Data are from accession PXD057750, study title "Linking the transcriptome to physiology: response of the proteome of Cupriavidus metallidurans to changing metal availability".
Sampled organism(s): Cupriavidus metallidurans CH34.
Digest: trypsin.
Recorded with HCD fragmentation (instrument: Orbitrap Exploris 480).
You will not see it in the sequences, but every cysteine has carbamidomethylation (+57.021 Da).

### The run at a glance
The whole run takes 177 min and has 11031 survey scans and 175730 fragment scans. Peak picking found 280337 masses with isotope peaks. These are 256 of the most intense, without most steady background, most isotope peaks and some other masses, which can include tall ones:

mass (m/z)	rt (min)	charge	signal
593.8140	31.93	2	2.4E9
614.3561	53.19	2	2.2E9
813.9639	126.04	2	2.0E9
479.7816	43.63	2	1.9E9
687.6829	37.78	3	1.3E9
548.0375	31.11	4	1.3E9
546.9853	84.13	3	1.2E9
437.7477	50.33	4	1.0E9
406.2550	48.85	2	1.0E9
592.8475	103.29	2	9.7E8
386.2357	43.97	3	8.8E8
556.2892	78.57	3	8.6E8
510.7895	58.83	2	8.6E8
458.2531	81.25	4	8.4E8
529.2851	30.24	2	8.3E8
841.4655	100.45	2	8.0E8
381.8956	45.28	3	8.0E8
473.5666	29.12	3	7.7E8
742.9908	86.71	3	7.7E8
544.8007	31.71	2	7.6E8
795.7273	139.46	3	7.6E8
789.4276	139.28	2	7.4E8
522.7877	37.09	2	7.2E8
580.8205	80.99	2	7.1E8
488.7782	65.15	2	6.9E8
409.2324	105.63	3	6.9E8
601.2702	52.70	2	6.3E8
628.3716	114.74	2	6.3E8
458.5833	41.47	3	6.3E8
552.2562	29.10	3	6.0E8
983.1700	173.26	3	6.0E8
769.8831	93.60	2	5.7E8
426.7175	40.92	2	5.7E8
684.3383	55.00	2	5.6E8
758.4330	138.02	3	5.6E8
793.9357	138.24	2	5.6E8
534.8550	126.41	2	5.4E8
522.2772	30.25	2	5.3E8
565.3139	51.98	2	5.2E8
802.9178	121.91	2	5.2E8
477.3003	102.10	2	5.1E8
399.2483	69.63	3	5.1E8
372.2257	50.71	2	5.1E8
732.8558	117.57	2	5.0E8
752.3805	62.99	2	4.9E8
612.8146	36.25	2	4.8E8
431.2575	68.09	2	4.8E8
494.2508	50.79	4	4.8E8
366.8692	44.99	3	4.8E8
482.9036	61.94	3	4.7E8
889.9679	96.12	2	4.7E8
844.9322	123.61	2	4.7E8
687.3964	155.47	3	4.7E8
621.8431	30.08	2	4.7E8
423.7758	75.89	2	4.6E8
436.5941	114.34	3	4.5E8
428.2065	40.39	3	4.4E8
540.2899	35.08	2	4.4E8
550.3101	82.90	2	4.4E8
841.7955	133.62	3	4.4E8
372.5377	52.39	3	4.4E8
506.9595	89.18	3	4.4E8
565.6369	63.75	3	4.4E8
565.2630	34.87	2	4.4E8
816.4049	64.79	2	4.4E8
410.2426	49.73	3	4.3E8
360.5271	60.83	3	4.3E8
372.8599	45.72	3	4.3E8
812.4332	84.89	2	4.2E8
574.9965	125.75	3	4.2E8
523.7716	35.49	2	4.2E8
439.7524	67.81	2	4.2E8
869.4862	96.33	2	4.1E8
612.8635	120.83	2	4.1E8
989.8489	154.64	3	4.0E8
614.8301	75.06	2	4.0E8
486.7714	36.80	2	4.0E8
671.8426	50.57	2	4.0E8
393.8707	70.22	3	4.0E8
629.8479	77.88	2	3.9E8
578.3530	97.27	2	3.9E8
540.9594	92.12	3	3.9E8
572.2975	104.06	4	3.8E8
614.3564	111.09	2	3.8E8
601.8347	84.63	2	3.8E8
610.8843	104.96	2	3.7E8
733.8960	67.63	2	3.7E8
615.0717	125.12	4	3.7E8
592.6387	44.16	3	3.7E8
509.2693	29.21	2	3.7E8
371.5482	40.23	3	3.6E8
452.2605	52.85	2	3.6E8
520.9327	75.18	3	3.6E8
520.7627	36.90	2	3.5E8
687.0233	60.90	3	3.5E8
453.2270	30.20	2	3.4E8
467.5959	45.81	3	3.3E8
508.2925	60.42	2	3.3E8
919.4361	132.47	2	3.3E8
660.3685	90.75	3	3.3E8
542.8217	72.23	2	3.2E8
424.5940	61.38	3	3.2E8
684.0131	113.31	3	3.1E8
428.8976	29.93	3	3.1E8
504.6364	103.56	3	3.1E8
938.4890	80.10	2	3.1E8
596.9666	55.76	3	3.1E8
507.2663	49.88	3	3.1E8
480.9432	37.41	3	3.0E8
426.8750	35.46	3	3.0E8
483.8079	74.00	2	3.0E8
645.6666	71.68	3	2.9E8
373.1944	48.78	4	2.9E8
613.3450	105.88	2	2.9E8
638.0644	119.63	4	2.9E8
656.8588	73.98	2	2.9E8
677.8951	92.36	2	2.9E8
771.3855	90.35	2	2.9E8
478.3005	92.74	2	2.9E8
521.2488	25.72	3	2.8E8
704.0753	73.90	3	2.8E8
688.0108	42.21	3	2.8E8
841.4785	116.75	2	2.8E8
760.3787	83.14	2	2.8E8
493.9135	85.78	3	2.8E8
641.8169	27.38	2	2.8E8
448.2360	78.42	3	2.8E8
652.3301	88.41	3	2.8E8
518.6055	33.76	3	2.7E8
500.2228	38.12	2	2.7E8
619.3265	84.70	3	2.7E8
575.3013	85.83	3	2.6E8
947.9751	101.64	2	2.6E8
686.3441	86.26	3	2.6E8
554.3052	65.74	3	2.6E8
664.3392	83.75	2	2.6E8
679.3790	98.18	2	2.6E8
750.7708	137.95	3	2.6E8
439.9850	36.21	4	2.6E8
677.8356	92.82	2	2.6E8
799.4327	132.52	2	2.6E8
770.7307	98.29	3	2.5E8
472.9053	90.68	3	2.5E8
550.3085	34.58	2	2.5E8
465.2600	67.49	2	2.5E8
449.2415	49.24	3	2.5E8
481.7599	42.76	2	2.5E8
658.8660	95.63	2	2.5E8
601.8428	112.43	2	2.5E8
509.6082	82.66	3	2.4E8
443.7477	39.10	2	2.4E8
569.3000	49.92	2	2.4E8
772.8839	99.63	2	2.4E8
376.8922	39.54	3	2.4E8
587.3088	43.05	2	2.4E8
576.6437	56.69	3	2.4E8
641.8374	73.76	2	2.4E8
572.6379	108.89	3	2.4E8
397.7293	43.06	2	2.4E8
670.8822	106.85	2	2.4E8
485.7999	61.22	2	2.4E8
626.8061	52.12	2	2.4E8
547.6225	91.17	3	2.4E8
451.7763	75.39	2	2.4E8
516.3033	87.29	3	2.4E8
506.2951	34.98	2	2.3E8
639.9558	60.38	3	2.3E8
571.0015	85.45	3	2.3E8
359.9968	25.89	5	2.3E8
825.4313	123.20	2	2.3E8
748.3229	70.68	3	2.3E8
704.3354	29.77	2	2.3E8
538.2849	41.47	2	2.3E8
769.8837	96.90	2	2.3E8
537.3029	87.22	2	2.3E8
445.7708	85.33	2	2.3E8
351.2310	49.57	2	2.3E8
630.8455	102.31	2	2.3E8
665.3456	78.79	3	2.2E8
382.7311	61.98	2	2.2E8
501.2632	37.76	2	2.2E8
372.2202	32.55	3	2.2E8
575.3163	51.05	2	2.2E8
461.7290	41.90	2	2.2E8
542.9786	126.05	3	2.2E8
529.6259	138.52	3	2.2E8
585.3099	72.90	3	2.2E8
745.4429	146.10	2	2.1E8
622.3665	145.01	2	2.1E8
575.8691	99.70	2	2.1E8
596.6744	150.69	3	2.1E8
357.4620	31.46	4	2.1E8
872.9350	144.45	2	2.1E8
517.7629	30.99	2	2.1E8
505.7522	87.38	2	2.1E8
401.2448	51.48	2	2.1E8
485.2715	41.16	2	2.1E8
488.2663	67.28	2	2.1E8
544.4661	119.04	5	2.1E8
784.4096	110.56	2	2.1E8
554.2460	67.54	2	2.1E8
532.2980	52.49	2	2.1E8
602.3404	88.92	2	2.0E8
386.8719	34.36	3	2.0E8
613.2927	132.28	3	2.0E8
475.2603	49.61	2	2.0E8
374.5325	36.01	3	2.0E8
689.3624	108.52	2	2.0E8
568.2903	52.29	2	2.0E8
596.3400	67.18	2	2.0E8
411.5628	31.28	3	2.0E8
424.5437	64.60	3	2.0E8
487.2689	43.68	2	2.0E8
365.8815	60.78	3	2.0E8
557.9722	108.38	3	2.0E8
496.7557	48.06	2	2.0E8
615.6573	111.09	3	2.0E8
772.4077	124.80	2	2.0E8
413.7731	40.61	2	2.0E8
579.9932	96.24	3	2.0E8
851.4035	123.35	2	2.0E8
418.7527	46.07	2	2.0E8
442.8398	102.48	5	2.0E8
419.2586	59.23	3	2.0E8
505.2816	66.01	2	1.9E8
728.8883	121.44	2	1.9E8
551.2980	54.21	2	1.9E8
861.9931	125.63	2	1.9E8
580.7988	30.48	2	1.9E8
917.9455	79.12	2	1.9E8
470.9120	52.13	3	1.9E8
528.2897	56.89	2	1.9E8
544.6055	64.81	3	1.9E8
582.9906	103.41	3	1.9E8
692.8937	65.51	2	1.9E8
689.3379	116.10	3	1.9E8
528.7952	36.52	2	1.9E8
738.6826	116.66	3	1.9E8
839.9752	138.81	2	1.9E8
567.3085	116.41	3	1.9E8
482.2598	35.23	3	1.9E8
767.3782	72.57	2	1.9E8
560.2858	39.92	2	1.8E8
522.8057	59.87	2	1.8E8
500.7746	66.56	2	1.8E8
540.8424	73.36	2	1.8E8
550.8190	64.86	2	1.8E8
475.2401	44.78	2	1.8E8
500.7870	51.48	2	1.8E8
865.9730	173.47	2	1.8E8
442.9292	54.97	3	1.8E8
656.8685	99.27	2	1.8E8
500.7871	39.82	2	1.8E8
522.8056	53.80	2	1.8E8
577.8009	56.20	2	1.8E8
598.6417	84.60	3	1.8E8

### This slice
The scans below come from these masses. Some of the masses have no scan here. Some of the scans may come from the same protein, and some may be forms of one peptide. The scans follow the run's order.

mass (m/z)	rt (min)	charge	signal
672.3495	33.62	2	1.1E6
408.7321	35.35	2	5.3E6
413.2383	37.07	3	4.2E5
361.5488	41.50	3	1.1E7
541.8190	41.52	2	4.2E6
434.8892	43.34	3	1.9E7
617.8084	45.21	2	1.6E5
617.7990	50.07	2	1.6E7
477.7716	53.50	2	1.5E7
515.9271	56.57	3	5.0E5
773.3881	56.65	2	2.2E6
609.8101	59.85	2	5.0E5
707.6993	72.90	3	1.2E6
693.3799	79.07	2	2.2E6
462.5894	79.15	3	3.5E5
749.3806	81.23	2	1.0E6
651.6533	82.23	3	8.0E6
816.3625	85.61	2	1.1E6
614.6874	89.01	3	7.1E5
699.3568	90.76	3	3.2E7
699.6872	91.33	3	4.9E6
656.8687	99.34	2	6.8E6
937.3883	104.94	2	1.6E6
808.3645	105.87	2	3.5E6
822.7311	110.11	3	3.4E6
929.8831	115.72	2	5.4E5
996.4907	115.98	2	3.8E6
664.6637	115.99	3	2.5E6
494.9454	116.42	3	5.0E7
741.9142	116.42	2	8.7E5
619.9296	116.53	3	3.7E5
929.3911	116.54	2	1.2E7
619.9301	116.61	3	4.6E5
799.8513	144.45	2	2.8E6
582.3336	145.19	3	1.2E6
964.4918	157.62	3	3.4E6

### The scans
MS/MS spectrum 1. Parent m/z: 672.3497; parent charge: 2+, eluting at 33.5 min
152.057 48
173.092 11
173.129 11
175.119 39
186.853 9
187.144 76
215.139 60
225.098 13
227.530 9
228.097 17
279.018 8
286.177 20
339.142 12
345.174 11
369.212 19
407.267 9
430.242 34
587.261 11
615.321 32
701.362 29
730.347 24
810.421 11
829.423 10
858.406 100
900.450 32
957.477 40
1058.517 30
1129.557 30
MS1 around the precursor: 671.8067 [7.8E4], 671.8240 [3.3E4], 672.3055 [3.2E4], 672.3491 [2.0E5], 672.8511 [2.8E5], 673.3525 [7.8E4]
Best candidate: TLATVGADGQPSAR
Conf.: firm
Source protein: Pyridoxine/pyridoxamine 5'-phosphate oxidase (pdxH, Q1LK07)
Matched peaks: 173.09 internal-AT; 175.12 y1+; 187.14 a2+; 215.14 b2+; 286.18 b3+; 369.21 b4-H2O+; 430.24 y4+; 615.32 y6+; 730.35 y7+; 858.41 y9+; 957.48 y10+; 1058.52 y11+; 1129.56 y12+

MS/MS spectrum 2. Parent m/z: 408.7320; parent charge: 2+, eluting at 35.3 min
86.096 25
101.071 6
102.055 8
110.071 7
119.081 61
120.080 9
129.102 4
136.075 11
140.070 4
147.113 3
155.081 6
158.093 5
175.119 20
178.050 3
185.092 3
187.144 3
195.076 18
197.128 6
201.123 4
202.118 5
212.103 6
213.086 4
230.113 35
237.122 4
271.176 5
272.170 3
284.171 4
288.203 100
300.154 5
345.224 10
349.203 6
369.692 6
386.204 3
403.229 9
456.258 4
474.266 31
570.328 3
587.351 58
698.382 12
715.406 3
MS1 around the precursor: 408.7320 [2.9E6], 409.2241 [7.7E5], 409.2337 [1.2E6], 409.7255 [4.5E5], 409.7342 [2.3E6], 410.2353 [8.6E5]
Best candidate: TQLADLR
Conf.: firm
Source protein: Pyridoxine/pyridoxamine 5'-phosphate oxidase (pdxH, Q1LK07)
Matched peaks: 86.10 imm(L/I); 101.07 imm(Q); 158.09 y1-NH3+; 175.12 y1+; 202.12 a2+; 212.10 b2-H2O+; 213.09 b2-NH3+; 230.11 b2+; 271.18 y2-NH3+; 288.20 y2+; 300.15 internal-LAD; 349.20 y6-H2O++; 386.20 y3-NH3+; 403.23 y3+; 456.26 y4-H2O+; 474.27 y4+; 570.33 y5-NH3+; 587.35 y5+; 698.38 y6-NH3+; 715.41 y6+

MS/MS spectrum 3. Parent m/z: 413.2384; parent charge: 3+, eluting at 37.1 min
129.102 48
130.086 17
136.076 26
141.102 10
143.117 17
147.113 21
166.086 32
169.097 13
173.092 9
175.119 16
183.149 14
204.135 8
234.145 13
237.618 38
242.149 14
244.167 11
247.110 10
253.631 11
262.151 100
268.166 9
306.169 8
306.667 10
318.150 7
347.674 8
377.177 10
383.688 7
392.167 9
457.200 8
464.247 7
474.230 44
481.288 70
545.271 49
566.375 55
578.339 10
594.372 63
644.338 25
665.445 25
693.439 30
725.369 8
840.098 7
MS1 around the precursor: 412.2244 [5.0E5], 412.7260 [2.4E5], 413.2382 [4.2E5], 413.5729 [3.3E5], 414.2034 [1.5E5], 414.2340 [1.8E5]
Best candidate: none found

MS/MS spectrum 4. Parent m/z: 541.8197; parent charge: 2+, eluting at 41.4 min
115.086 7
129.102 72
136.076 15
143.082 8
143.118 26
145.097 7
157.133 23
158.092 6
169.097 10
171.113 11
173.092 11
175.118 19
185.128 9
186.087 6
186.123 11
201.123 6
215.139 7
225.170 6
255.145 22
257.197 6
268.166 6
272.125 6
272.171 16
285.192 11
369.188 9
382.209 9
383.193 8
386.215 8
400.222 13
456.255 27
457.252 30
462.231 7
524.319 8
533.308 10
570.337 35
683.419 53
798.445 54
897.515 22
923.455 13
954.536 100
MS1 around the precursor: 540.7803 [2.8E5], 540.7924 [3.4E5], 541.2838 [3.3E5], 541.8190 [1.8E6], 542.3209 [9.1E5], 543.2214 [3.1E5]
Best candidate: KGVDLLANPR
Conf.: firm
Source protein: Pyridoxine/pyridoxamine 5'-phosphate oxidase (pdxH, Q1LK07)
Matched peaks: 157.13 internal-LA-CO; 158.09 y1-NH3+; 169.10 b2-NH3+; 175.12 y1+; 185.13 internal-LA; 186.09 internal-AN; 186.12 b2+; 255.15 y2-NH3+; 257.20 a3+; 268.17 b3-NH3+; 272.13 internal-GVD; 272.17 y2+; 285.19 b3+; 369.19 y3-NH3+; 382.21 b4-H2O+; 383.19 b4-NH3+; 386.22 y3+; 400.22 b4+; 457.25 y4+; 533.31 p-NH3++; 570.34 y5+; 683.42 y6+; 798.45 y7+; 897.52 y8+; 954.54 y9+

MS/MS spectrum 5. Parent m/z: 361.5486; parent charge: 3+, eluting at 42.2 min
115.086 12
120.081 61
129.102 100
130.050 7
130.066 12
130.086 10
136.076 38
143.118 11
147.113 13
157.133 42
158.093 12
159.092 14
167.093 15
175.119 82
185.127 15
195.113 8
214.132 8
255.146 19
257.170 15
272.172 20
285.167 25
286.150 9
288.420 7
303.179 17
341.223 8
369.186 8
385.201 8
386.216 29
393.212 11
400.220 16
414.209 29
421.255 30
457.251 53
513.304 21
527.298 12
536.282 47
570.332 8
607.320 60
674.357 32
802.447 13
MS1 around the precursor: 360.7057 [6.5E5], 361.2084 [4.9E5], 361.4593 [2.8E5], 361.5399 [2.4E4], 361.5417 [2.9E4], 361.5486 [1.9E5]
The same neutral mass as scan 4, in a different charge state. Recurring here: scan 4's b4+, y1+, y2+, y3+, y4+ and y5+.
Best candidate: KGVDLLANPR
Conf.: firm
Source protein: Pyridoxine/pyridoxamine 5'-phosphate oxidase (pdxH, Q1LK07)
Matched peaks: 158.09 y1-NH3+; 175.12 y1+; 255.15 y2-NH3+; 272.17 y2+; 369.19 y3-NH3+; 386.22 y3+; 400.22 b4+; 457.25 y4+; 513.30 b5+; 570.33 y5+

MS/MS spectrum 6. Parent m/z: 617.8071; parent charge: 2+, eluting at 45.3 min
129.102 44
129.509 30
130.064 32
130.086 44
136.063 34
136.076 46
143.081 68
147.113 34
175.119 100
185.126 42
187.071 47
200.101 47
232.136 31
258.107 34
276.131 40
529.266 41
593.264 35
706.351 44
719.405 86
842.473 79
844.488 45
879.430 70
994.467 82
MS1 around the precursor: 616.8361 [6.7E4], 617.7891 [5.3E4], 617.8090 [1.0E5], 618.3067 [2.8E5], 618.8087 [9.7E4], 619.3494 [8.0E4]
Best candidate: AAGESLIM(ox)AEAR
Conf.: good
Source protein: Pyridine nucleotide-disulfide oxidoreductase, class I (Rmet_2398, Q1LKQ1)
Matched peaks: 143.08 b2+; 175.12 y1+; 200.10 b3+; 258.11 internal-AGE; 529.27 b6+; 593.26 y5+; 706.35 y6+; 842.47 y8-CH4SO+

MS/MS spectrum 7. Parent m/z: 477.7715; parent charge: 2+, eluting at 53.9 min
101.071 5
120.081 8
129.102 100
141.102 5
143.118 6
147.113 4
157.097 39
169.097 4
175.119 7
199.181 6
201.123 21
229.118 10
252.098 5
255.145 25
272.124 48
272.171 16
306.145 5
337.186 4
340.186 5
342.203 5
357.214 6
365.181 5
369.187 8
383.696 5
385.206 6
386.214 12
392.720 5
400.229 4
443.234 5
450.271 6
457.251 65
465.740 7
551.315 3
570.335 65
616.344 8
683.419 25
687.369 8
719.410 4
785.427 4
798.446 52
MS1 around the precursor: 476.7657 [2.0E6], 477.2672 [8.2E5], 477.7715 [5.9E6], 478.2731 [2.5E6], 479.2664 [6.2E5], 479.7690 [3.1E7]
Compared with scan 5, this peptide measures about 128.10 Da lighter. The peaks in common include that scan's y1+, y2+, y3+, y4+ and y5+. Shifted by that mass: that scan's b4+ to 272.12 (b3+ here), b5+ to 385.21 (b4+ here).
Best candidate: GVDLLANPR
Conf.: firm
Source protein: Pyridoxine/pyridoxamine 5'-phosphate oxidase (pdxH, Q1LK07)
Matched peaks: 129.10 a2+; 157.10 b2+; 175.12 y1+; 201.12 internal-DL-CO; 229.12 internal-DL; 255.15 y2-NH3+; 272.12 b3+; 272.17 y2+; 342.20 internal-DLL; 357.21 a4+; 369.19 y3-NH3+; 385.21 b4+; 386.21 y3+; 457.25 y4+; 551.32 b6-H2O+; 570.34 y5+; 683.42 y6+; 798.45 y7+

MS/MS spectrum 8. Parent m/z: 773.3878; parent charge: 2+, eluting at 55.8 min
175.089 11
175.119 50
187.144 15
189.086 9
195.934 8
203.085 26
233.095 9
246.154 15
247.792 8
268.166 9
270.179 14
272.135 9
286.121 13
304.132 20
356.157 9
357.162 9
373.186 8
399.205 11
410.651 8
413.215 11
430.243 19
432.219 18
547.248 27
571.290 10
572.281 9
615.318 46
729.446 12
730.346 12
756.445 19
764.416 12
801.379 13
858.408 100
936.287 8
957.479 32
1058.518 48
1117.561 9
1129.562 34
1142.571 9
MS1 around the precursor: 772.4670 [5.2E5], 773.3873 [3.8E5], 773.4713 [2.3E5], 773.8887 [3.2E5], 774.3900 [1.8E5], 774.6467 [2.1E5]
Relative to scan 1, this peptide measures about 202.08 Da heavier. The peaks in common include that scan's y1+, y4+, y6+, y7+, y9+, y10+, y11+ and y12+.
Best candidate: AMTLATVGADGQPSAR
Conf.: firm
Source protein: Pyridoxine/pyridoxamine 5'-phosphate oxidase (pdxH, Q1LK07)
Matched peaks: 175.09 a2+; 175.12 y1+; 203.09 b2+; 233.10 internal-MT; 246.15 y2+; 286.12 b3-H2O+; 304.13 b3+; 399.21 b4-H2O+; 413.22 y4-NH3+; 430.24 y4+; 571.29 b6-H2O+; 615.32 y6+; 730.35 y7+; 801.38 y8+; 858.41 y9+; 957.48 y10+; 1058.52 y11+; 1129.56 y12+

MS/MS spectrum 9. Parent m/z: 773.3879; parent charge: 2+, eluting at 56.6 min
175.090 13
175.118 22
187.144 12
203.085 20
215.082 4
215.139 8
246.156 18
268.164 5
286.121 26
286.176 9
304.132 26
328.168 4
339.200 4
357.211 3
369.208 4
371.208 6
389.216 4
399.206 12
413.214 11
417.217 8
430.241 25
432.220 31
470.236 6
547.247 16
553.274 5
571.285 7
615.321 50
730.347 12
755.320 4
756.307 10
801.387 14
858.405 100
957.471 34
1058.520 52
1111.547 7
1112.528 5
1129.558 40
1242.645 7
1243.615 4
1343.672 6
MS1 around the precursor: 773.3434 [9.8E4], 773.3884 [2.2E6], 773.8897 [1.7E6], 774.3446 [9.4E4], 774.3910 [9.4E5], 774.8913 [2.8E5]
The same precursor as scan 8. Recurring here: scan 8's y4+, y6+, y7+, y8+, y9+, y10+, y11+ and y12+.
Best candidate: AMTLATVGADGQPSAR
Conf.: firm
Source protein: Pyridoxine/pyridoxamine 5'-phosphate oxidase (pdxH, Q1LK07)
Matched peaks: 175.09 a2+; 175.12 y1+; 187.14 internal-TL-CO; 203.09 b2+; 215.14 internal-TL; 246.16 y2+; 268.16 internal-TLA-H2O; 286.12 b3-H2O+; 286.18 internal-TLA; 304.13 b3+; 399.21 b4-H2O+; 413.21 y4-NH3+; 417.22 b4+; 430.24 y4+; 571.29 b6-H2O+; 615.32 y6+; 730.35 y7+; 801.39 y8+; 858.41 y9+; 957.47 y10+; 1058.52 y11+; 1111.55 y12-H2O+; 1112.53 y12-NH3+; 1129.56 y12+; 1242.65 y13+

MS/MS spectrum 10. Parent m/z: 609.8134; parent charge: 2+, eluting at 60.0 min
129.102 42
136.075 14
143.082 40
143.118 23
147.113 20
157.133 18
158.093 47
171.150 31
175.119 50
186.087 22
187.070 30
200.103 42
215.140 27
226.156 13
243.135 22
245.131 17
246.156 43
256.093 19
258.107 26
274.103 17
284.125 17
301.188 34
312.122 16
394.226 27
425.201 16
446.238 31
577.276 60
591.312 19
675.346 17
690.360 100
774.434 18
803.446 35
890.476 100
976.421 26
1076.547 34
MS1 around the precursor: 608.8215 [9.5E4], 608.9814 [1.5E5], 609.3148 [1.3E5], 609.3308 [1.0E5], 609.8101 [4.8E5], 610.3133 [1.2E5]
Relative to scan 6, the neutral mass is about 15.99 Da lighter. Recurring here: that scan's b2+, b3+ and y1+. Shifted by that mass: scan 6's y5+ to 577.28, y6+ to 690.36.
Best candidate: AAGESLIMAEAR
Conf.: firm
Source protein: Pyridine nucleotide-disulfide oxidoreductase, class I (Rmet_2398, Q1LKQ1)
Matched peaks: 143.08 b2+; 158.09 y1-NH3+; 175.12 y1+; 187.07 internal-GE; 200.10 b3+; 245.13 internal-IM; 246.16 y2+; 256.09 internal-GES-H2O; 258.11 internal-AGE; 274.10 internal-GES; 446.24 y4+; 577.28 y5+; 690.36 y6+; 803.45 y7+; 890.48 y8+; 1076.55 y10+

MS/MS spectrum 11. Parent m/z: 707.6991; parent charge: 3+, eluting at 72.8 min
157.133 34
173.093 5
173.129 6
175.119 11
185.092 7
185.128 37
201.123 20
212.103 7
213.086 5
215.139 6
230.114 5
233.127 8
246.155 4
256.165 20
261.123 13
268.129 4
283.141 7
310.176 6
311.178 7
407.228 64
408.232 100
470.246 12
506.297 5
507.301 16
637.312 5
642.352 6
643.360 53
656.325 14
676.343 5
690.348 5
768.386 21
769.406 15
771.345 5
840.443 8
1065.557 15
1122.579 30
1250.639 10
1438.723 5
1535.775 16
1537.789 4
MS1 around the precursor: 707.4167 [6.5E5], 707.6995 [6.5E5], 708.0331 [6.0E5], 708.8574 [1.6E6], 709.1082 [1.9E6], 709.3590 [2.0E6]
Best candidate: ALAASATPSTQGPQALWSHAR
Conf.: firm
Source protein: Pyridine nucleotide-disulfide oxidoreductase, class I (Rmet_2398, Q1LKQ1)
Matched peaks: 157.13 a2+; 173.09 internal-AT; 175.12 y1+; 185.09 internal-PS; 185.13 b2+; 212.10 internal-TQ-H2O; 230.11 internal-TQ; 246.16 y2+; 256.17 b3+; 283.14 internal-QGP; 470.25 y4+; 656.33 y5+; 676.34 y12++; 768.39 y14++; 769.41 y6+; 840.44 y7+; 1065.56 y9+; 1122.58 y10+; 1250.64 y11+; 1438.72 y13+; 1535.78 y14+

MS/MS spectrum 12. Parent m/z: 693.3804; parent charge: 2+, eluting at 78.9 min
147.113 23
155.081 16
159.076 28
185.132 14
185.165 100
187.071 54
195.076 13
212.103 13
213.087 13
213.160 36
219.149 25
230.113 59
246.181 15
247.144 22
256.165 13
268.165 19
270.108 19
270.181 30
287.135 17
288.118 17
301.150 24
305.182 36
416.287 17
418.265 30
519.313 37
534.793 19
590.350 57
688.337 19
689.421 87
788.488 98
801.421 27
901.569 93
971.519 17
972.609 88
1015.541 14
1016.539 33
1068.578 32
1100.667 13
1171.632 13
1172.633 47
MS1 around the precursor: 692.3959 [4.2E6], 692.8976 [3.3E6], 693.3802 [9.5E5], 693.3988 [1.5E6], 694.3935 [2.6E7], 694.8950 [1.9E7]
Best candidate: FVAPGILQAGEQR
Conf.: good
Source protein: Pyridine nucleotide-disulfide oxidoreductase, class I (Rmet_2398, Q1LKQ1)
Matched peaks: 219.15 a2+; 247.14 b2+; 534.79 y10++; 688.34 y6+; 801.42 y7+; 971.52 y9+; 1068.58 y10+

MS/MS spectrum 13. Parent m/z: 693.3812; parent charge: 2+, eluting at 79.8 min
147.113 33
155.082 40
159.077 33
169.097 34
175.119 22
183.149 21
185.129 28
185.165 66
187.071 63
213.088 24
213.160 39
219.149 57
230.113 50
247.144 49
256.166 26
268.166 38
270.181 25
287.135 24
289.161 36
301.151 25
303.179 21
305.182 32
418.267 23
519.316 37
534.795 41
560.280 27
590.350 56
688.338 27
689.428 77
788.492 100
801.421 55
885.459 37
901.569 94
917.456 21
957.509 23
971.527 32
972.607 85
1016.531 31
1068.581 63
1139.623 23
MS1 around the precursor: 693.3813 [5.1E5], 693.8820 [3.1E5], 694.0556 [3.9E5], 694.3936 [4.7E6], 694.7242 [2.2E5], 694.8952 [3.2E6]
Same precursor as scan 12. Recurring here: that scan's b2+, y6+, y7+, y9+, y10+ and y10++.
Best candidate: FVAPGILQAGEQR
Conf.: firm
Source protein: Pyridine nucleotide-disulfide oxidoreductase, class I (Rmet_2398, Q1LKQ1)
Matched peaks: 175.12 y1+; 219.15 a2+; 247.14 b2+; 268.17 internal-VAP; 303.18 y2+; 534.80 y10++; 560.28 y5+; 688.34 y6+; 801.42 y7+; 971.53 y9+; 1068.58 y10+; 1139.62 y11+

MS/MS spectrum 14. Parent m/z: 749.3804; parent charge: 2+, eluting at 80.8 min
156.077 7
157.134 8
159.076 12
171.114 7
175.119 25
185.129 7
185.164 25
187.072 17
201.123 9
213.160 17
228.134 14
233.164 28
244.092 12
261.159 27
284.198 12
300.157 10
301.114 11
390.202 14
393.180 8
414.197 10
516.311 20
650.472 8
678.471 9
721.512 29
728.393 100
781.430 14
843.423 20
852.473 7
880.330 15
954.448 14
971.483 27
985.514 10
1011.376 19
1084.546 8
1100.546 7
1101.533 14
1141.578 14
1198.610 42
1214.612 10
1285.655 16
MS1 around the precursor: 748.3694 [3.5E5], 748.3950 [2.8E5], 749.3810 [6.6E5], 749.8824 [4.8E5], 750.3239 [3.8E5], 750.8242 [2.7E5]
Best candidate: DAIGGIQDPDVLER
Conf.: firm
Source protein: Pyridine nucleotide-disulfide oxidoreductase, class I (Rmet_2398, Q1LKQ1)
Matched peaks: 157.13 internal-AI-CO; 159.08 a2+; 171.11 internal-IG; 175.12 y1+; 185.13 internal-AI; 185.16 internal-VL-CO; 187.07 b2+; 213.16 internal-VL; 228.13 internal-IGG; 244.09 internal-QD; 300.16 b3+; 414.20 b5+; 516.31 y4+; 728.39 y6+; 843.42 y7+; 954.45 y8-NH3+; 971.48 y8+; 1084.55 y9+; 1141.58 y10+; 1198.61 y11+

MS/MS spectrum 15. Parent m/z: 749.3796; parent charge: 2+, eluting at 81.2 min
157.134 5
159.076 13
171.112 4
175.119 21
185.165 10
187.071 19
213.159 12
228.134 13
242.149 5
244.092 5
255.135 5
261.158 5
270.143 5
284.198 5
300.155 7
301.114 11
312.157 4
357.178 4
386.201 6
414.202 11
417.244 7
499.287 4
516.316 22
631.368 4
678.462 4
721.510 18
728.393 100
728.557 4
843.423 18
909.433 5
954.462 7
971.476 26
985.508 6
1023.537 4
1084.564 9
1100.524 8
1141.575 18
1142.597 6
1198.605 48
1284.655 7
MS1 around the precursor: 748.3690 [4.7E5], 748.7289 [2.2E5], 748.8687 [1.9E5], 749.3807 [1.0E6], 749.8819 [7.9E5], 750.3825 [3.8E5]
The same precursor as scan 14 and at about the same time. The peaks in common include that scan's y1+, y4+, y6+, y7+, y8+, y9+, y10+ and y11+.
Best candidate: DAIGGIQDPDVLER
Conf.: firm
Source protein: Pyridine nucleotide-disulfide oxidoreductase, class I (Rmet_2398, Q1LKQ1)
Matched peaks: 159.08 a2+; 171.11 internal-IG; 175.12 y1+; 185.17 internal-VL-CO; 187.07 b2+; 213.16 internal-VL; 228.13 internal-IGG; 242.15 internal-IQ; 244.09 internal-QD; 300.16 b3+; 312.16 internal-PDV; 357.18 b4+; 386.20 a5+; 414.20 b5+; 417.24 y3+; 499.29 y4-NH3+; 516.32 y4+; 728.39 y6+; 843.42 y7+; 954.46 y8-NH3+; 971.48 y8+; 1084.56 y9+; 1141.58 y10+; 1198.61 y11+

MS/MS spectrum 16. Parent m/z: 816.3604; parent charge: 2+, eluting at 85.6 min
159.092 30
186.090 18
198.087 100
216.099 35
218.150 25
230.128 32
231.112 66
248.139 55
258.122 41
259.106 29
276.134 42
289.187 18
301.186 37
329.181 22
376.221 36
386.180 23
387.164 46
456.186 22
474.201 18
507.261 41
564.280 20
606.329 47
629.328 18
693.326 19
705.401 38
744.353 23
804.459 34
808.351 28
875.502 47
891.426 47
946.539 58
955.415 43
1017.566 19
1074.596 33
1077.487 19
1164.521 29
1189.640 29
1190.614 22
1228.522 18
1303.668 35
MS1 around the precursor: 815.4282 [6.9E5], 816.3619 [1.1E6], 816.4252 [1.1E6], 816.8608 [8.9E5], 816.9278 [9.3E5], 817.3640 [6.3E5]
Best candidate: QFQSWFDEAM(ox)QAK
Conf.: firm
Source protein: Pyridoxine/pyridoxamine 5'-phosphate oxidase (pdxH, Q1LK07)
Matched peaks: 159.09 imm(W); 218.15 y2+; 248.14 a2+; 258.12 b2-H2O+; 259.11 b2-NH3+; 276.13 b2+; 329.18 y3-NH3+; 386.18 b3-H2O+; 387.16 b3-NH3+; 474.20 b4-NH3+; 564.28 y5+; 629.33 y6-CH4SO+; 693.33 y6+; 744.35 y7-CH4SO+; 808.35 y7+; 891.43 y8-CH4SO+; 955.42 y8+; 1228.52 y10+

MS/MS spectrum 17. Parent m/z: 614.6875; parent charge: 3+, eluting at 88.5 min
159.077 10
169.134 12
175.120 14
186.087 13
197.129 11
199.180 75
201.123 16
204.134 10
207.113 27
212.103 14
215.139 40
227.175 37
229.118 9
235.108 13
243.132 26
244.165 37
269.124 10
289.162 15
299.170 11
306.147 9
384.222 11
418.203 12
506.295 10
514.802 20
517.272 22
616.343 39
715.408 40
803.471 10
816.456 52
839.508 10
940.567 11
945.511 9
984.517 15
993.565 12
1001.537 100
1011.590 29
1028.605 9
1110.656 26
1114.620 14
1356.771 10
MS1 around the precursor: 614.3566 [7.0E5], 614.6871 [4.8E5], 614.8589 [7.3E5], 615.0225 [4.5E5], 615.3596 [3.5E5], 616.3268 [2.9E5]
Best candidate: IEASAFIVATGSRPVVPK
Conf.: good
Source protein: Pyridine nucleotide-disulfide oxidoreductase, class I (Rmet_2398, Q1LKQ1)
Matched peaks: 215.14 a2+; 243.13 b2+; 244.17 y2+; 506.30 y10++; 839.51 y8+; 940.57 y9+; 993.57 y10-H2O+; 1011.59 y10+; 1110.66 y11+
Probable second peptide in the scan: ILGQTVVVENR, 2+, precursor 614.36. Ions: 175.12 y1+; 227.18 b2+; 289.16 y2+; 418.20 y3+; 517.27 y4+; 715.41 y6+; 816.46 y7+; 1001.54 y9+; 1114.62 y10+

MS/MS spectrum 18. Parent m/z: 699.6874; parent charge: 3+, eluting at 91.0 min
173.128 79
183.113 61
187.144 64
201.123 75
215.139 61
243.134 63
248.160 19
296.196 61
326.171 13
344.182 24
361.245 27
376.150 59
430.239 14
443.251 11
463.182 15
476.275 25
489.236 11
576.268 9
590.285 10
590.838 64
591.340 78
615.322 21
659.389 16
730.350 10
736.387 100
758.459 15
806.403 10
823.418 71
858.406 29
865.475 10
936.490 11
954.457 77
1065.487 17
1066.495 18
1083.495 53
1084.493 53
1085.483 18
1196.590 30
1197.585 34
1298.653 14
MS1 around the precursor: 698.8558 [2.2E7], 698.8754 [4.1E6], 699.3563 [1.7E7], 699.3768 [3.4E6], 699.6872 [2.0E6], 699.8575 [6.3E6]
Best candidate: LPEPNAMTLATVGADGQPSAR picked at isotope +1
Conf.: tentative
Source protein: Pyridoxine/pyridoxamine 5'-phosphate oxidase (pdxH, Q1LK07), if the peptide is right
Matched peaks: 430.24 y4+; 615.32 y6+; 730.35 y7+; 858.41 y9+

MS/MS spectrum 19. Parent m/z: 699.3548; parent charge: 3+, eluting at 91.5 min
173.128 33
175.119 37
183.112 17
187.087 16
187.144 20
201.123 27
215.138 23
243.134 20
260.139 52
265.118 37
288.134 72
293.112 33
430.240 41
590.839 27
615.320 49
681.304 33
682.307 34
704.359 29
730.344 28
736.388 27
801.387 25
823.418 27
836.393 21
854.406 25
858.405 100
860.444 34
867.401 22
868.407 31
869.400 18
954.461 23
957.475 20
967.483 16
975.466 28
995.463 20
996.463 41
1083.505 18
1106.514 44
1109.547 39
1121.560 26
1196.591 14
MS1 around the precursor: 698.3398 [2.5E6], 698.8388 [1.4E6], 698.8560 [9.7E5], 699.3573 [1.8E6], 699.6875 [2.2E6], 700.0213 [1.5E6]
Relative to scan 9, the neutral mass is about 550.28 Da heavier. Recurring here: that scan's y1+, y4+, y6+, y7+, y8+, y9+ and y10+. Shifted by that mass: that scan's b3+ to 854.41 (b8+ here), b4+ to 967.48 (b9+ here).
Best candidate: LPEPNAMTLATVGADGQPSAR
Conf.: good
Source protein: Pyridoxine/pyridoxamine 5'-phosphate oxidase (pdxH, Q1LK07)
Matched peaks: 175.12 y1+; 430.24 y4+; 615.32 y6+; 730.34 y7+; 801.39 y8+; 836.39 b8-H2O+; 854.41 b8+; 858.41 y9+; 957.48 y10+; 967.48 b9+; 1121.56 b11-H2O+

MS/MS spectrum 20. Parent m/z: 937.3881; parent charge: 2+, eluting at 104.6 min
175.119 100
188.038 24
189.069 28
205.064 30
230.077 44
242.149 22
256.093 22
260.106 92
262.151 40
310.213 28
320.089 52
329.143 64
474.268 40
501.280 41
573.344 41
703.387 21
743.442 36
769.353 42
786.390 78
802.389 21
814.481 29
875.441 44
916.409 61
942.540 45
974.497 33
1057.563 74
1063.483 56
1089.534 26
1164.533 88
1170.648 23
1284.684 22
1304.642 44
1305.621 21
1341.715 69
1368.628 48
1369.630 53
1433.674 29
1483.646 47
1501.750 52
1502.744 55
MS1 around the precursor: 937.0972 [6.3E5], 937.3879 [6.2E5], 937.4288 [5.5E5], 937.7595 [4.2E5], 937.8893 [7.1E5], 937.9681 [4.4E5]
Best candidate: GM(ox)DADGFTFFTNYESR
Conf.: firm
Source protein: Pyridoxine/pyridoxamine 5'-phosphate oxidase (pdxH, Q1LK07)
Matched peaks: 175.12 y1+; 205.06 b2+; 256.09 b3-CH4SO+; 262.15 y2+; 320.09 b3+; 769.35 y6+; 916.41 y7+; 1063.48 y8+; 1164.53 y9+; 1368.63 y11+; 1369.63 y11+ iso1; 1483.65 y12+
Probable second peptide in the scan: MGALCGNIDQAGLVALDR, 2+, precursor 937.47. Ions: 189.07 b2+; 260.11 b3+; 474.27 y4+; 743.44 y7+; 814.48 y8+; 942.54 y9+; 1057.56 y10+; 1170.65 y11+; 1284.68 y12+; 1341.72 y13+; 1501.75 y14+

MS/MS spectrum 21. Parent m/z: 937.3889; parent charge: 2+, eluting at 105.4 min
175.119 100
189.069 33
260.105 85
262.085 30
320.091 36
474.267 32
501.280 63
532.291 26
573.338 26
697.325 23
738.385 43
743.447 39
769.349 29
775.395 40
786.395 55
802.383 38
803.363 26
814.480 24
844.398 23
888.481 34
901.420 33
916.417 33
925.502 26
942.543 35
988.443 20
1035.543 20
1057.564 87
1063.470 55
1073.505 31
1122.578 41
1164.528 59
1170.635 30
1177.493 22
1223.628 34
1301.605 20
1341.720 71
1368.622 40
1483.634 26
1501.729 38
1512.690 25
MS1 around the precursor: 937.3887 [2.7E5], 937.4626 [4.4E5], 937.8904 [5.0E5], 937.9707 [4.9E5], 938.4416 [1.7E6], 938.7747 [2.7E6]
The same precursor as scan 20. The peaks in common include that scan's b3+, y1+, y6+, y7+, y8+, y9+, y11+ and y12+.
Best candidate: GM(ox)DADGFTFFTNYESR
Conf.: firm
Source protein: Pyridoxine/pyridoxamine 5'-phosphate oxidase (pdxH, Q1LK07)
Matched peaks: 175.12 y1+; 320.09 b3+; 769.35 y6+; 916.42 y7+; 1063.47 y8+; 1164.53 y9+; 1368.62 y11+; 1483.63 y12+
Probable second peptide in the scan: MGALCGNIDQAGLVALDR, 2+, precursor 937.47. Ions: 189.07 b2+; 260.11 b3+; 474.27 y4+; 573.34 y5+; 814.48 y8+; 1057.56 y10+; 1301.61 b13+; 1341.72 y13+

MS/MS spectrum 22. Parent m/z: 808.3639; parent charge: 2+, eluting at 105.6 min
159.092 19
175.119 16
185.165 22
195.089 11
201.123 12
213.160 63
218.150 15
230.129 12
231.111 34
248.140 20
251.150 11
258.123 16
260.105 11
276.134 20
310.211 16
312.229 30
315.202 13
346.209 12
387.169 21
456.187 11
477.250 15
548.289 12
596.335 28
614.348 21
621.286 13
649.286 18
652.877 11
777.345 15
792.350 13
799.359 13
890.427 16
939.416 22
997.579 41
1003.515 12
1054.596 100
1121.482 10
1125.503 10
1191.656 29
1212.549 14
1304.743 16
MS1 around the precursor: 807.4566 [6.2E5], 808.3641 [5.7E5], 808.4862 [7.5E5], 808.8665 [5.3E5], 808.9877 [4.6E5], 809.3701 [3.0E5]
Compared with scan 16, the neutral mass is about 15.99 Da lighter. The peaks in common include scan 16's b2+ and y2+. Shifted by that mass: scan 16's y5+ to 548.29, y7+ to 792.35, y10+ to 1212.55.
Best candidate: QFQSWFDEAMQAK
Conf.: firm
Source protein: Pyridoxine/pyridoxamine 5'-phosphate oxidase (pdxH, Q1LK07)
Matched peaks: 159.09 imm(W); 201.12 y2-NH3+; 218.15 y2+; 248.14 a2+; 258.12 b2-H2O+; 276.13 b2+; 346.21 y3+; 387.17 b3-NH3+; 477.25 y4+; 548.29 y5+; 792.35 y7+; 799.36 p-H2O++; 939.42 b7+; 1121.48 b9-H2O+; 1125.50 y9+; 1212.55 y10+

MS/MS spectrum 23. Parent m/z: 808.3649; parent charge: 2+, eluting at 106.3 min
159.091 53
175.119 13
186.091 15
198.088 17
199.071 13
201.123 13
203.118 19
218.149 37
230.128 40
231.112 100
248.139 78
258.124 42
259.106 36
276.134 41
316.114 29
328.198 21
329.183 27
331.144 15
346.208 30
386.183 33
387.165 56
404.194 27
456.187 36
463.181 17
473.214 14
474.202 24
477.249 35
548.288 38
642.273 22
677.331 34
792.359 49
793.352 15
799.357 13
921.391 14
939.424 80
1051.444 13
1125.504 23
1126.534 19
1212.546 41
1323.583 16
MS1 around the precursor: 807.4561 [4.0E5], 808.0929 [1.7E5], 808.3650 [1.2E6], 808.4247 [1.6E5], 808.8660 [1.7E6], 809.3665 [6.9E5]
The same precursor as scan 22. The peaks in common include scan 22's b2+, y2+, y3+, y4+, y5+, y7+, y9+ and y10+.
Best candidate: QFQSWFDEAMQAK
Conf.: firm
Source protein: Pyridoxine/pyridoxamine 5'-phosphate oxidase (pdxH, Q1LK07)
Matched peaks: 159.09 imm(W); 201.12 y2-NH3+; 218.15 y2+; 248.14 a2+; 258.12 b2-H2O+; 259.11 b2-NH3+; 276.13 b2+; 316.11 internal-DEA; 328.20 y3-H2O+; 329.18 y3-NH3+; 331.14 internal-AMQ; 346.21 y3+; 386.18 b3-H2O+; 387.17 b3-NH3+; 404.19 b3+; 463.18 internal-FDEA; 473.21 b4-H2O+; 474.20 b4-NH3+; 477.25 y4+; 548.29 y5+; 677.33 y6+; 792.36 y7+; 799.36 p-H2O++; 921.39 b7-H2O+; 939.42 y8+; 1125.50 y9+; 1212.55 y10+; 1323.58 y11-NH3+

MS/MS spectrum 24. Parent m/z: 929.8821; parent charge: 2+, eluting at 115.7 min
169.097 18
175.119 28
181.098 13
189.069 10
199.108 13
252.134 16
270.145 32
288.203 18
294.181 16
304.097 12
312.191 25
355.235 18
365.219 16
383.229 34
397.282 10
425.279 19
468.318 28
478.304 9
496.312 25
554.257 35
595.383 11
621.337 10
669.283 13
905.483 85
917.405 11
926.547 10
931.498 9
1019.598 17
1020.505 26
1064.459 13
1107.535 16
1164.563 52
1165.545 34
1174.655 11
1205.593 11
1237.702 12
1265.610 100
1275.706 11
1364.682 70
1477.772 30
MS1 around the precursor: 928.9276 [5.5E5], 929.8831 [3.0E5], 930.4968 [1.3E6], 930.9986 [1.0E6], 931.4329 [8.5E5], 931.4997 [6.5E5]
Best candidate: GMDADGFTFFTN(deam)YESR
Conf.: good
Source protein: Pyridoxine/pyridoxamine 5'-phosphate oxidase (pdxH, Q1LK07)
Matched peaks: 175.12 y1+; 189.07 b2+; 304.10 b3+; 554.26 y4+; 669.28 y5+; 917.41 y7+; 1064.46 y8+

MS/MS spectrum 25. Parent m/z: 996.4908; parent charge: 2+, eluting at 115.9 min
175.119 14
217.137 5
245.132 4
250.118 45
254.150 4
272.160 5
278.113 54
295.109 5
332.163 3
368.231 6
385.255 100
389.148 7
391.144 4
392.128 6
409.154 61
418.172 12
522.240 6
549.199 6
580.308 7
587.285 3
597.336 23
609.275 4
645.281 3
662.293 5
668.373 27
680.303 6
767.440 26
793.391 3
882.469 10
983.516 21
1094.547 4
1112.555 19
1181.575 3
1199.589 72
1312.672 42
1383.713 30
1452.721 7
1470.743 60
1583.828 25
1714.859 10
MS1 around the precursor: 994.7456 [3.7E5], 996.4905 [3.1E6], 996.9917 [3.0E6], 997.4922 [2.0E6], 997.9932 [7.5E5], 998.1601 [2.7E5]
Best candidate: NYMLSALSETDVAPDPIR
Conf.: firm
Source protein: Pyridoxine/pyridoxamine 5'-phosphate oxidase (pdxH, Q1LK07)
Matched peaks: 175.12 y1+; 217.14 internal-ML-CO; 245.13 internal-ML; 250.12 a2+; 254.15 internal-LSA-H2O; 272.16 internal-LSA; 278.11 b2+; 295.11 internal-YM; 332.16 internal-MLS; 368.23 y3-NH3+; 385.26 y3+; 391.14 b3-H2O+; 392.13 b3-NH3+; 409.15 b3+; 522.24 b4+; 580.31 y5-NH3+; 597.34 y5+; 609.28 b5+; 662.29 b6-H2O+; 668.37 y6+; 680.30 b6+; 767.44 y7+; 793.39 b7+; 882.47 y8+; 983.52 y9+; 1094.55 y10-H2O+; 1112.56 y10+; 1181.58 y11-H2O+; 1199.59 y11+; 1312.67 y12+; 1383.71 y13+; 1452.72 y14-H2O+; 1470.74 y14+; 1583.83 y15+; 1714.86 y16+

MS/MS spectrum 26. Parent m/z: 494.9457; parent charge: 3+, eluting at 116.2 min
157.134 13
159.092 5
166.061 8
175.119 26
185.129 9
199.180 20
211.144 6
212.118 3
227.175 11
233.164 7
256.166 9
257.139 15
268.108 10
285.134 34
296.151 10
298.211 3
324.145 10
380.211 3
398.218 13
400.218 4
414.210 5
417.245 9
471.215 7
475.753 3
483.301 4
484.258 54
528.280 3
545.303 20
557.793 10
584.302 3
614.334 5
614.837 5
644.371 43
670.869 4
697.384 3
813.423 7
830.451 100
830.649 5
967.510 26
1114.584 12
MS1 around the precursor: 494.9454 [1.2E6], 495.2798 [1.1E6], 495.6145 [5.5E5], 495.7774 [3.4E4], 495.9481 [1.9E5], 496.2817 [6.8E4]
Best candidate: AALLFHWVQLER
Conf.: firm
Source protein: Pyridoxine/pyridoxamine 5'-phosphate oxidase (pdxH, Q1LK07)
Matched peaks: 157.13 internal-AL-CO; 159.09 imm(W); 175.12 y1+; 185.13 internal-AL; 199.18 internal-LL-CO; 227.18 internal-LL; 256.17 b3+; 257.14 internal-FH-CO; 285.13 internal-FH; 296.15 internal-HW-CO; 298.21 internal-ALL; 324.15 internal-HW; 398.22 internal-LFH; 400.22 y3-NH3+; 414.21 internal-WVQ; 417.25 y3+; 471.22 internal-FHW; 484.26 y7++; 528.28 y4-NH3+; 545.30 y4+; 557.79 y8++; 614.33 y9++; 614.84 y9++ iso1; 644.37 y5+; 697.38 y11-H2O++; 813.42 y6-NH3+; 830.45 y6+; 967.51 y7+; 1114.58 y8+

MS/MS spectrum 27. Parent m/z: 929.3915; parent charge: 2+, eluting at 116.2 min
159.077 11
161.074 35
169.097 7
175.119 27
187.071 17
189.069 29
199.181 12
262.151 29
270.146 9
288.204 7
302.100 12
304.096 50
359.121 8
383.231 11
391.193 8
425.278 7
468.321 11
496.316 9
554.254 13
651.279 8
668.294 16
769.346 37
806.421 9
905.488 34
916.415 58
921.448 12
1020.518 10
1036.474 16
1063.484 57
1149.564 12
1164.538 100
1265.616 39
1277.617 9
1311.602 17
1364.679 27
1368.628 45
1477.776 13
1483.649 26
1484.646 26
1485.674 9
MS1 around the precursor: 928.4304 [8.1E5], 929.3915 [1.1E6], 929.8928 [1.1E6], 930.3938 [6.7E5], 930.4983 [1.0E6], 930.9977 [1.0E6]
Relative to scan 24, this peptide measures about 0.98 Da lighter. The peaks in common include scan 24's b2+, b3+, y1+ and y4+. Shifted by that mass: that scan's y5+ to 668.29, y7+ to 916.42, y8+ to 1063.48.
Best candidate: GMDADGFTFFTNYESR
Conf.: firm
Source protein: Pyridoxine/pyridoxamine 5'-phosphate oxidase (pdxH, Q1LK07)
Matched peaks: 159.08 internal-DA-CO; 161.07 a2+; 175.12 y1+; 187.07 internal-DA; 189.07 b2+; 262.15 y2+; 302.10 internal-DAD; 304.10 b3+; 359.12 internal-DADG; 391.19 y3+; 554.25 y4+; 651.28 y5-NH3+; 668.29 y5+; 769.35 y6+; 916.42 y7+; 1063.48 y8+; 1164.54 y9+; 1311.60 y10+; 1368.63 y11+; 1483.65 y12+; 1484.65 y12+ iso1
Probable second peptide in the scan: APTLLVTGSNGQVGFELR, 2+, precursor 930.01. Ions: 169.10 b2+; 270.15 b3+; 288.20 y2+; 383.23 b4+; 496.32 b5+; 905.49 y8+

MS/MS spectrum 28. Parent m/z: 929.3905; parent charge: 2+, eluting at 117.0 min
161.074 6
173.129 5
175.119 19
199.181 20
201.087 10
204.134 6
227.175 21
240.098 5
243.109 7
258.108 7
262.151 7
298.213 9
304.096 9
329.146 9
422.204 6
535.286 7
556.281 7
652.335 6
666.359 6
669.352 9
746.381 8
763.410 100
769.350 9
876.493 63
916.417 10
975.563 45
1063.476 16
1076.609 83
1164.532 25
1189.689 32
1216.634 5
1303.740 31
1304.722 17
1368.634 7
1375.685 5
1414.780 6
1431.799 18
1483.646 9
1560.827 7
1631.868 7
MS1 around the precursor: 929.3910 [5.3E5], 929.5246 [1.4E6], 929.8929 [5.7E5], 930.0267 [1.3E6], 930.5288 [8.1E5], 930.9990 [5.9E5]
The same precursor as scan 27. The peaks in common include that scan's y1+, y2+, y6+, y7+, y8+, y9+, y11+ and y12+.
Best candidate: GMDADGFTFFTNYESR
Conf.: firm
Source protein: Pyridoxine/pyridoxamine 5'-phosphate oxidase (pdxH, Q1LK07)
Matched peaks: 161.07 a2+; 175.12 y1+; 262.15 y2+; 304.10 b3+; 769.35 y6+; 916.42 y7+; 1063.48 y8+; 1164.53 y9+; 1368.63 y11+; 1483.65 y12+
Probable second peptide in the scan: LLAEQNLTVLPGSYLAR, 2+, precursor 929.53. Ions: 227.18 b2+; 298.21 b3+; 666.36 y6+; 669.35 b6+; 763.41 y7+; 876.49 y8+; 975.56 y9+; 1076.61 y10+; 1189.69 y11+; 1303.74 y12+; 1431.80 y13+; 1631.87 y15+

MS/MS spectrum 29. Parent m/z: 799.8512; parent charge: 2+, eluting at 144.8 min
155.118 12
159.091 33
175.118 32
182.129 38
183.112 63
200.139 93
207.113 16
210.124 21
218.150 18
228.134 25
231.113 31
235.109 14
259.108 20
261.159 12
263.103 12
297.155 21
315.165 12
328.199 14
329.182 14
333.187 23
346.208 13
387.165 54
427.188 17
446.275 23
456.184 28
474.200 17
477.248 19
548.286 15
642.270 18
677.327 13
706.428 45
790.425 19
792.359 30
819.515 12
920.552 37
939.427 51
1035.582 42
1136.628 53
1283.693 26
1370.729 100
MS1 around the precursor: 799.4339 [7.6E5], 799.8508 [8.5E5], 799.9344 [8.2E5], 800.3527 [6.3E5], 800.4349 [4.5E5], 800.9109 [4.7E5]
Relative to scan 22, the neutral mass is about 17.03 Da lighter. Shared peaks include that scan's y2+, y3+, y4+, y5+ and y7+. Moved by the same mass: that scan's b2+ to 259.11.
Best candidate: (pyro)-QFQSWFDEAMQAK
Conf.: firm
Source protein: Pyridoxine/pyridoxamine 5'-phosphate oxidase (pdxH, Q1LK07)
Matched peaks: 159.09 imm(W); 200.14 y2-H2O+; 218.15 y2+; 231.11 a2+; 259.11 b2+; 328.20 y3-H2O+; 329.18 y3-NH3+; 346.21 y3+; 387.17 b3+; 456.18 b4-H2O+; 474.20 b4+; 477.25 y4+; 548.29 y5+; 642.27 b5-H2O+; 677.33 y6+; 792.36 y7+; 939.43 y8+
Probable second peptide in the scan: QVSFTDTIFIIGTR, 2+, precursor 799.43. Ions: 175.12 y1+; 228.13 b2+; 315.17 b3+; 333.19 y3+; 446.28 y4+; 706.43 y6+; 819.52 y7+; 920.55 y8+; 1035.58 y9+; 1136.63 y10+; 1283.69 y11+; 1370.73 y12+

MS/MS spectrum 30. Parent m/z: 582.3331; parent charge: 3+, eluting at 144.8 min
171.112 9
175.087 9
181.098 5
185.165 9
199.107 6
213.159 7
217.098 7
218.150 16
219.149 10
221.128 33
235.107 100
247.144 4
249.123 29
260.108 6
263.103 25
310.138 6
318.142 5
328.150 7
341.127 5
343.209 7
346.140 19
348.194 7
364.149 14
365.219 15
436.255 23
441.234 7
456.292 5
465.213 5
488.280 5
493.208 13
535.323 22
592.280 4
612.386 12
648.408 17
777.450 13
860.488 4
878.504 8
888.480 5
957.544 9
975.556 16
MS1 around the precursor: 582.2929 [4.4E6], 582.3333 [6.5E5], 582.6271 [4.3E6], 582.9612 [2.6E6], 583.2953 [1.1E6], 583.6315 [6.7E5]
Best candidate: ILTTDTLFDLGVLPAR
Conf.: tentative
Source protein: Pyridine nucleotide-disulfide oxidoreductase, class I (Rmet_2398, Q1LKQ1), if the peptide is right
Matched peaks: 343.21 y3+; 456.29 y4+; 612.39 y6+

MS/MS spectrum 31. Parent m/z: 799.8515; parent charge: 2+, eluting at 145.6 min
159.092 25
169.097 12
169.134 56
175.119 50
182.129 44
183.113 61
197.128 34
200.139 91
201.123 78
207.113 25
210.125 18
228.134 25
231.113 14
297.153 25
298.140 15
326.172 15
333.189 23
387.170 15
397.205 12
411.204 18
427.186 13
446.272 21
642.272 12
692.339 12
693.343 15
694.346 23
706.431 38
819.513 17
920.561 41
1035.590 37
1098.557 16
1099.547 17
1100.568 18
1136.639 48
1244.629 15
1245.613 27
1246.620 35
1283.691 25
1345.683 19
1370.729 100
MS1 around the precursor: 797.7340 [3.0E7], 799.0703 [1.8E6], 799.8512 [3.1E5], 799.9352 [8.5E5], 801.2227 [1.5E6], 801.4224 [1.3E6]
Best candidate: (pyro)-QFQSWFDEAMQAK
Conf.: tentative
Source protein: Pyridoxine/pyridoxamine 5'-phosphate oxidase (pdxH, Q1LK07), if the peptide is right
Matched peaks: 159.09 imm(W); 200.14 y2-H2O+; 201.12 y2-NH3+; 231.11 a2+; 387.17 b3+; 642.27 b5-H2O+
Probable second peptide in the scan: QVSFTDTIFIIGTR, 2+, precursor 799.43. Ions: 175.12 y1+; 228.13 b2+; 333.19 y3+; 446.27 y4+; 819.51 y7+; 920.56 y8+; 1035.59 y9+; 1370.73 y12+

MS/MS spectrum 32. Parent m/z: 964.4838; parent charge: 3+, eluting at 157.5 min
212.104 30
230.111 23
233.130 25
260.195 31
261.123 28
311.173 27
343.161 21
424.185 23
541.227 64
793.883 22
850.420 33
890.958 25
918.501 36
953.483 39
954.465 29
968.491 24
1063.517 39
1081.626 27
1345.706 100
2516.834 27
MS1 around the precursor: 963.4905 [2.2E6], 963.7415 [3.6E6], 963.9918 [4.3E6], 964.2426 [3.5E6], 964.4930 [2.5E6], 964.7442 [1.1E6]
Best candidate: QTVNDLLAMPYYHPSIEEMLQSALK
Conf.: tentative
Source protein: Pyridine nucleotide-disulfide oxidoreductase, class I (Rmet_2398, Q1LKQ1), if the peptide is right
Matched peaks: 212.10 b2-H2O+; 230.11 b2+; 233.13 internal-PY-CO; 260.20 y2+; 261.12 internal-PY; 311.17 b3-H2O+; 343.16 internal-NDL; 424.19 internal-PYY; 541.23 b5-NH3+; 953.48 y16++; 968.49 b9-H2O+; 1345.71 y12+

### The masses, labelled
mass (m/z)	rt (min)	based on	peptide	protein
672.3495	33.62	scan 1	TLATVGADGQPSAR	pdxH
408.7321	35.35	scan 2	TQLADLR	pdxH
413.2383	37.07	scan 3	no label	-
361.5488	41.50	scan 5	KGVDLLANPR	pdxH
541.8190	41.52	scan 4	KGVDLLANPR	pdxH
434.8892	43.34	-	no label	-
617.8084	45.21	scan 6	AAGESLIM(ox)AEAR	Pyridine nucleotide-disulfide oxidoreductase, class I (Q1LKQ1)
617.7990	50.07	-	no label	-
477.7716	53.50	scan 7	GVDLLANPR	pdxH
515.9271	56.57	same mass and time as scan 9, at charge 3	AMTLATVGADGQPSAR	pdxH
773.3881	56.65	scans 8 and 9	AMTLATVGADGQPSAR	pdxH
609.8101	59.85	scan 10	AAGESLIMAEAR	Pyridine nucleotide-disulfide oxidoreductase, class I (Q1LKQ1)
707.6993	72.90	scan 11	ALAASATPSTQGPQALWSHAR	Pyridine nucleotide-disulfide oxidoreductase, class I (Q1LKQ1)
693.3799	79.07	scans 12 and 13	FVAPGILQAGEQR	Pyridine nucleotide-disulfide oxidoreductase, class I (Q1LKQ1)
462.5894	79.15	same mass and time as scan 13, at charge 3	FVAPGILQAGEQR	Pyridine nucleotide-disulfide oxidoreductase, class I (Q1LKQ1)
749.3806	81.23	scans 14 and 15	DAIGGIQDPDVLER	Pyridine nucleotide-disulfide oxidoreductase, class I (Q1LKQ1)
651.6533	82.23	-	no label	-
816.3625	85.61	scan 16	QFQSWFDEAM(ox)QAK	pdxH
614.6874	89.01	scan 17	IEASAFIVATGSRPVVPK	Pyridine nucleotide-disulfide oxidoreductase, class I (Q1LKQ1)
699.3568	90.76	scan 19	LPEPNAMTLATVGADGQPSAR	pdxH
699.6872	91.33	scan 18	LPEPNAMTLATVGADGQPSAR picked at isotope +1 (uncertain)	pdxH, if the peptide is right
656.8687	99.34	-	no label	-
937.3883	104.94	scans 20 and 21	GM(ox)DADGFTFFTNYESR	pdxH
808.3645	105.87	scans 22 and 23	QFQSWFDEAMQAK	pdxH
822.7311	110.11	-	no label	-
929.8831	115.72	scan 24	GMDADGFTFFTN(deam)YESR	pdxH
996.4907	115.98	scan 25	NYMLSALSETDVAPDPIR	pdxH
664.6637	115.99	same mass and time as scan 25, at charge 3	NYMLSALSETDVAPDPIR	pdxH
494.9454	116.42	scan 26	AALLFHWVQLER	pdxH
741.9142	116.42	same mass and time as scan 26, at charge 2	AALLFHWVQLER	pdxH
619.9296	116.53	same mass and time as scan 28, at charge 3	GMDADGFTFFTNYESR	pdxH
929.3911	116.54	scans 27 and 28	GMDADGFTFFTNYESR	pdxH
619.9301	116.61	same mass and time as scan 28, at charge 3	GMDADGFTFFTNYESR	pdxH
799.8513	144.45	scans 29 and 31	(pyro)-QFQSWFDEAMQAK	pdxH
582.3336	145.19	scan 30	ILTTDTLFDLGVLPAR (uncertain)	Pyridine nucleotide-disulfide oxidoreductase, class I (Q1LKQ1), if the peptide is right
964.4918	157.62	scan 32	QTVNDLLAMPYYHPSIEEMLQSALK (uncertain)	Pyridine nucleotide-disulfide oxidoreductase, class I (Q1LKQ1), if the peptide is right

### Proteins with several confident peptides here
- Scans 1, 2, 4, 5, 7, 8, 9, 16, 19, 20, 21, 22, 23, 24, 25, 26, 27, 28 and 29: 10 peptides of Pyridoxine/pyridoxamine 5'-phosphate oxidase (pdxH, Q1LK07). These scans cover residues 2-8, 10-61 and 67-104 of its 212 residues. Scans 18 and 31 may belong here too.
- Scans 6, 10, 11, 12, 13, 14, 15 and 17: 5 peptides of Pyridine nucleotide-disulfide oxidoreductase, class I (Rmet_2398, Q1LKQ1). These scans cover residues 66-86, 103-145 and 200-213 of its 458 residues. Scans 30 and 32 may belong here too.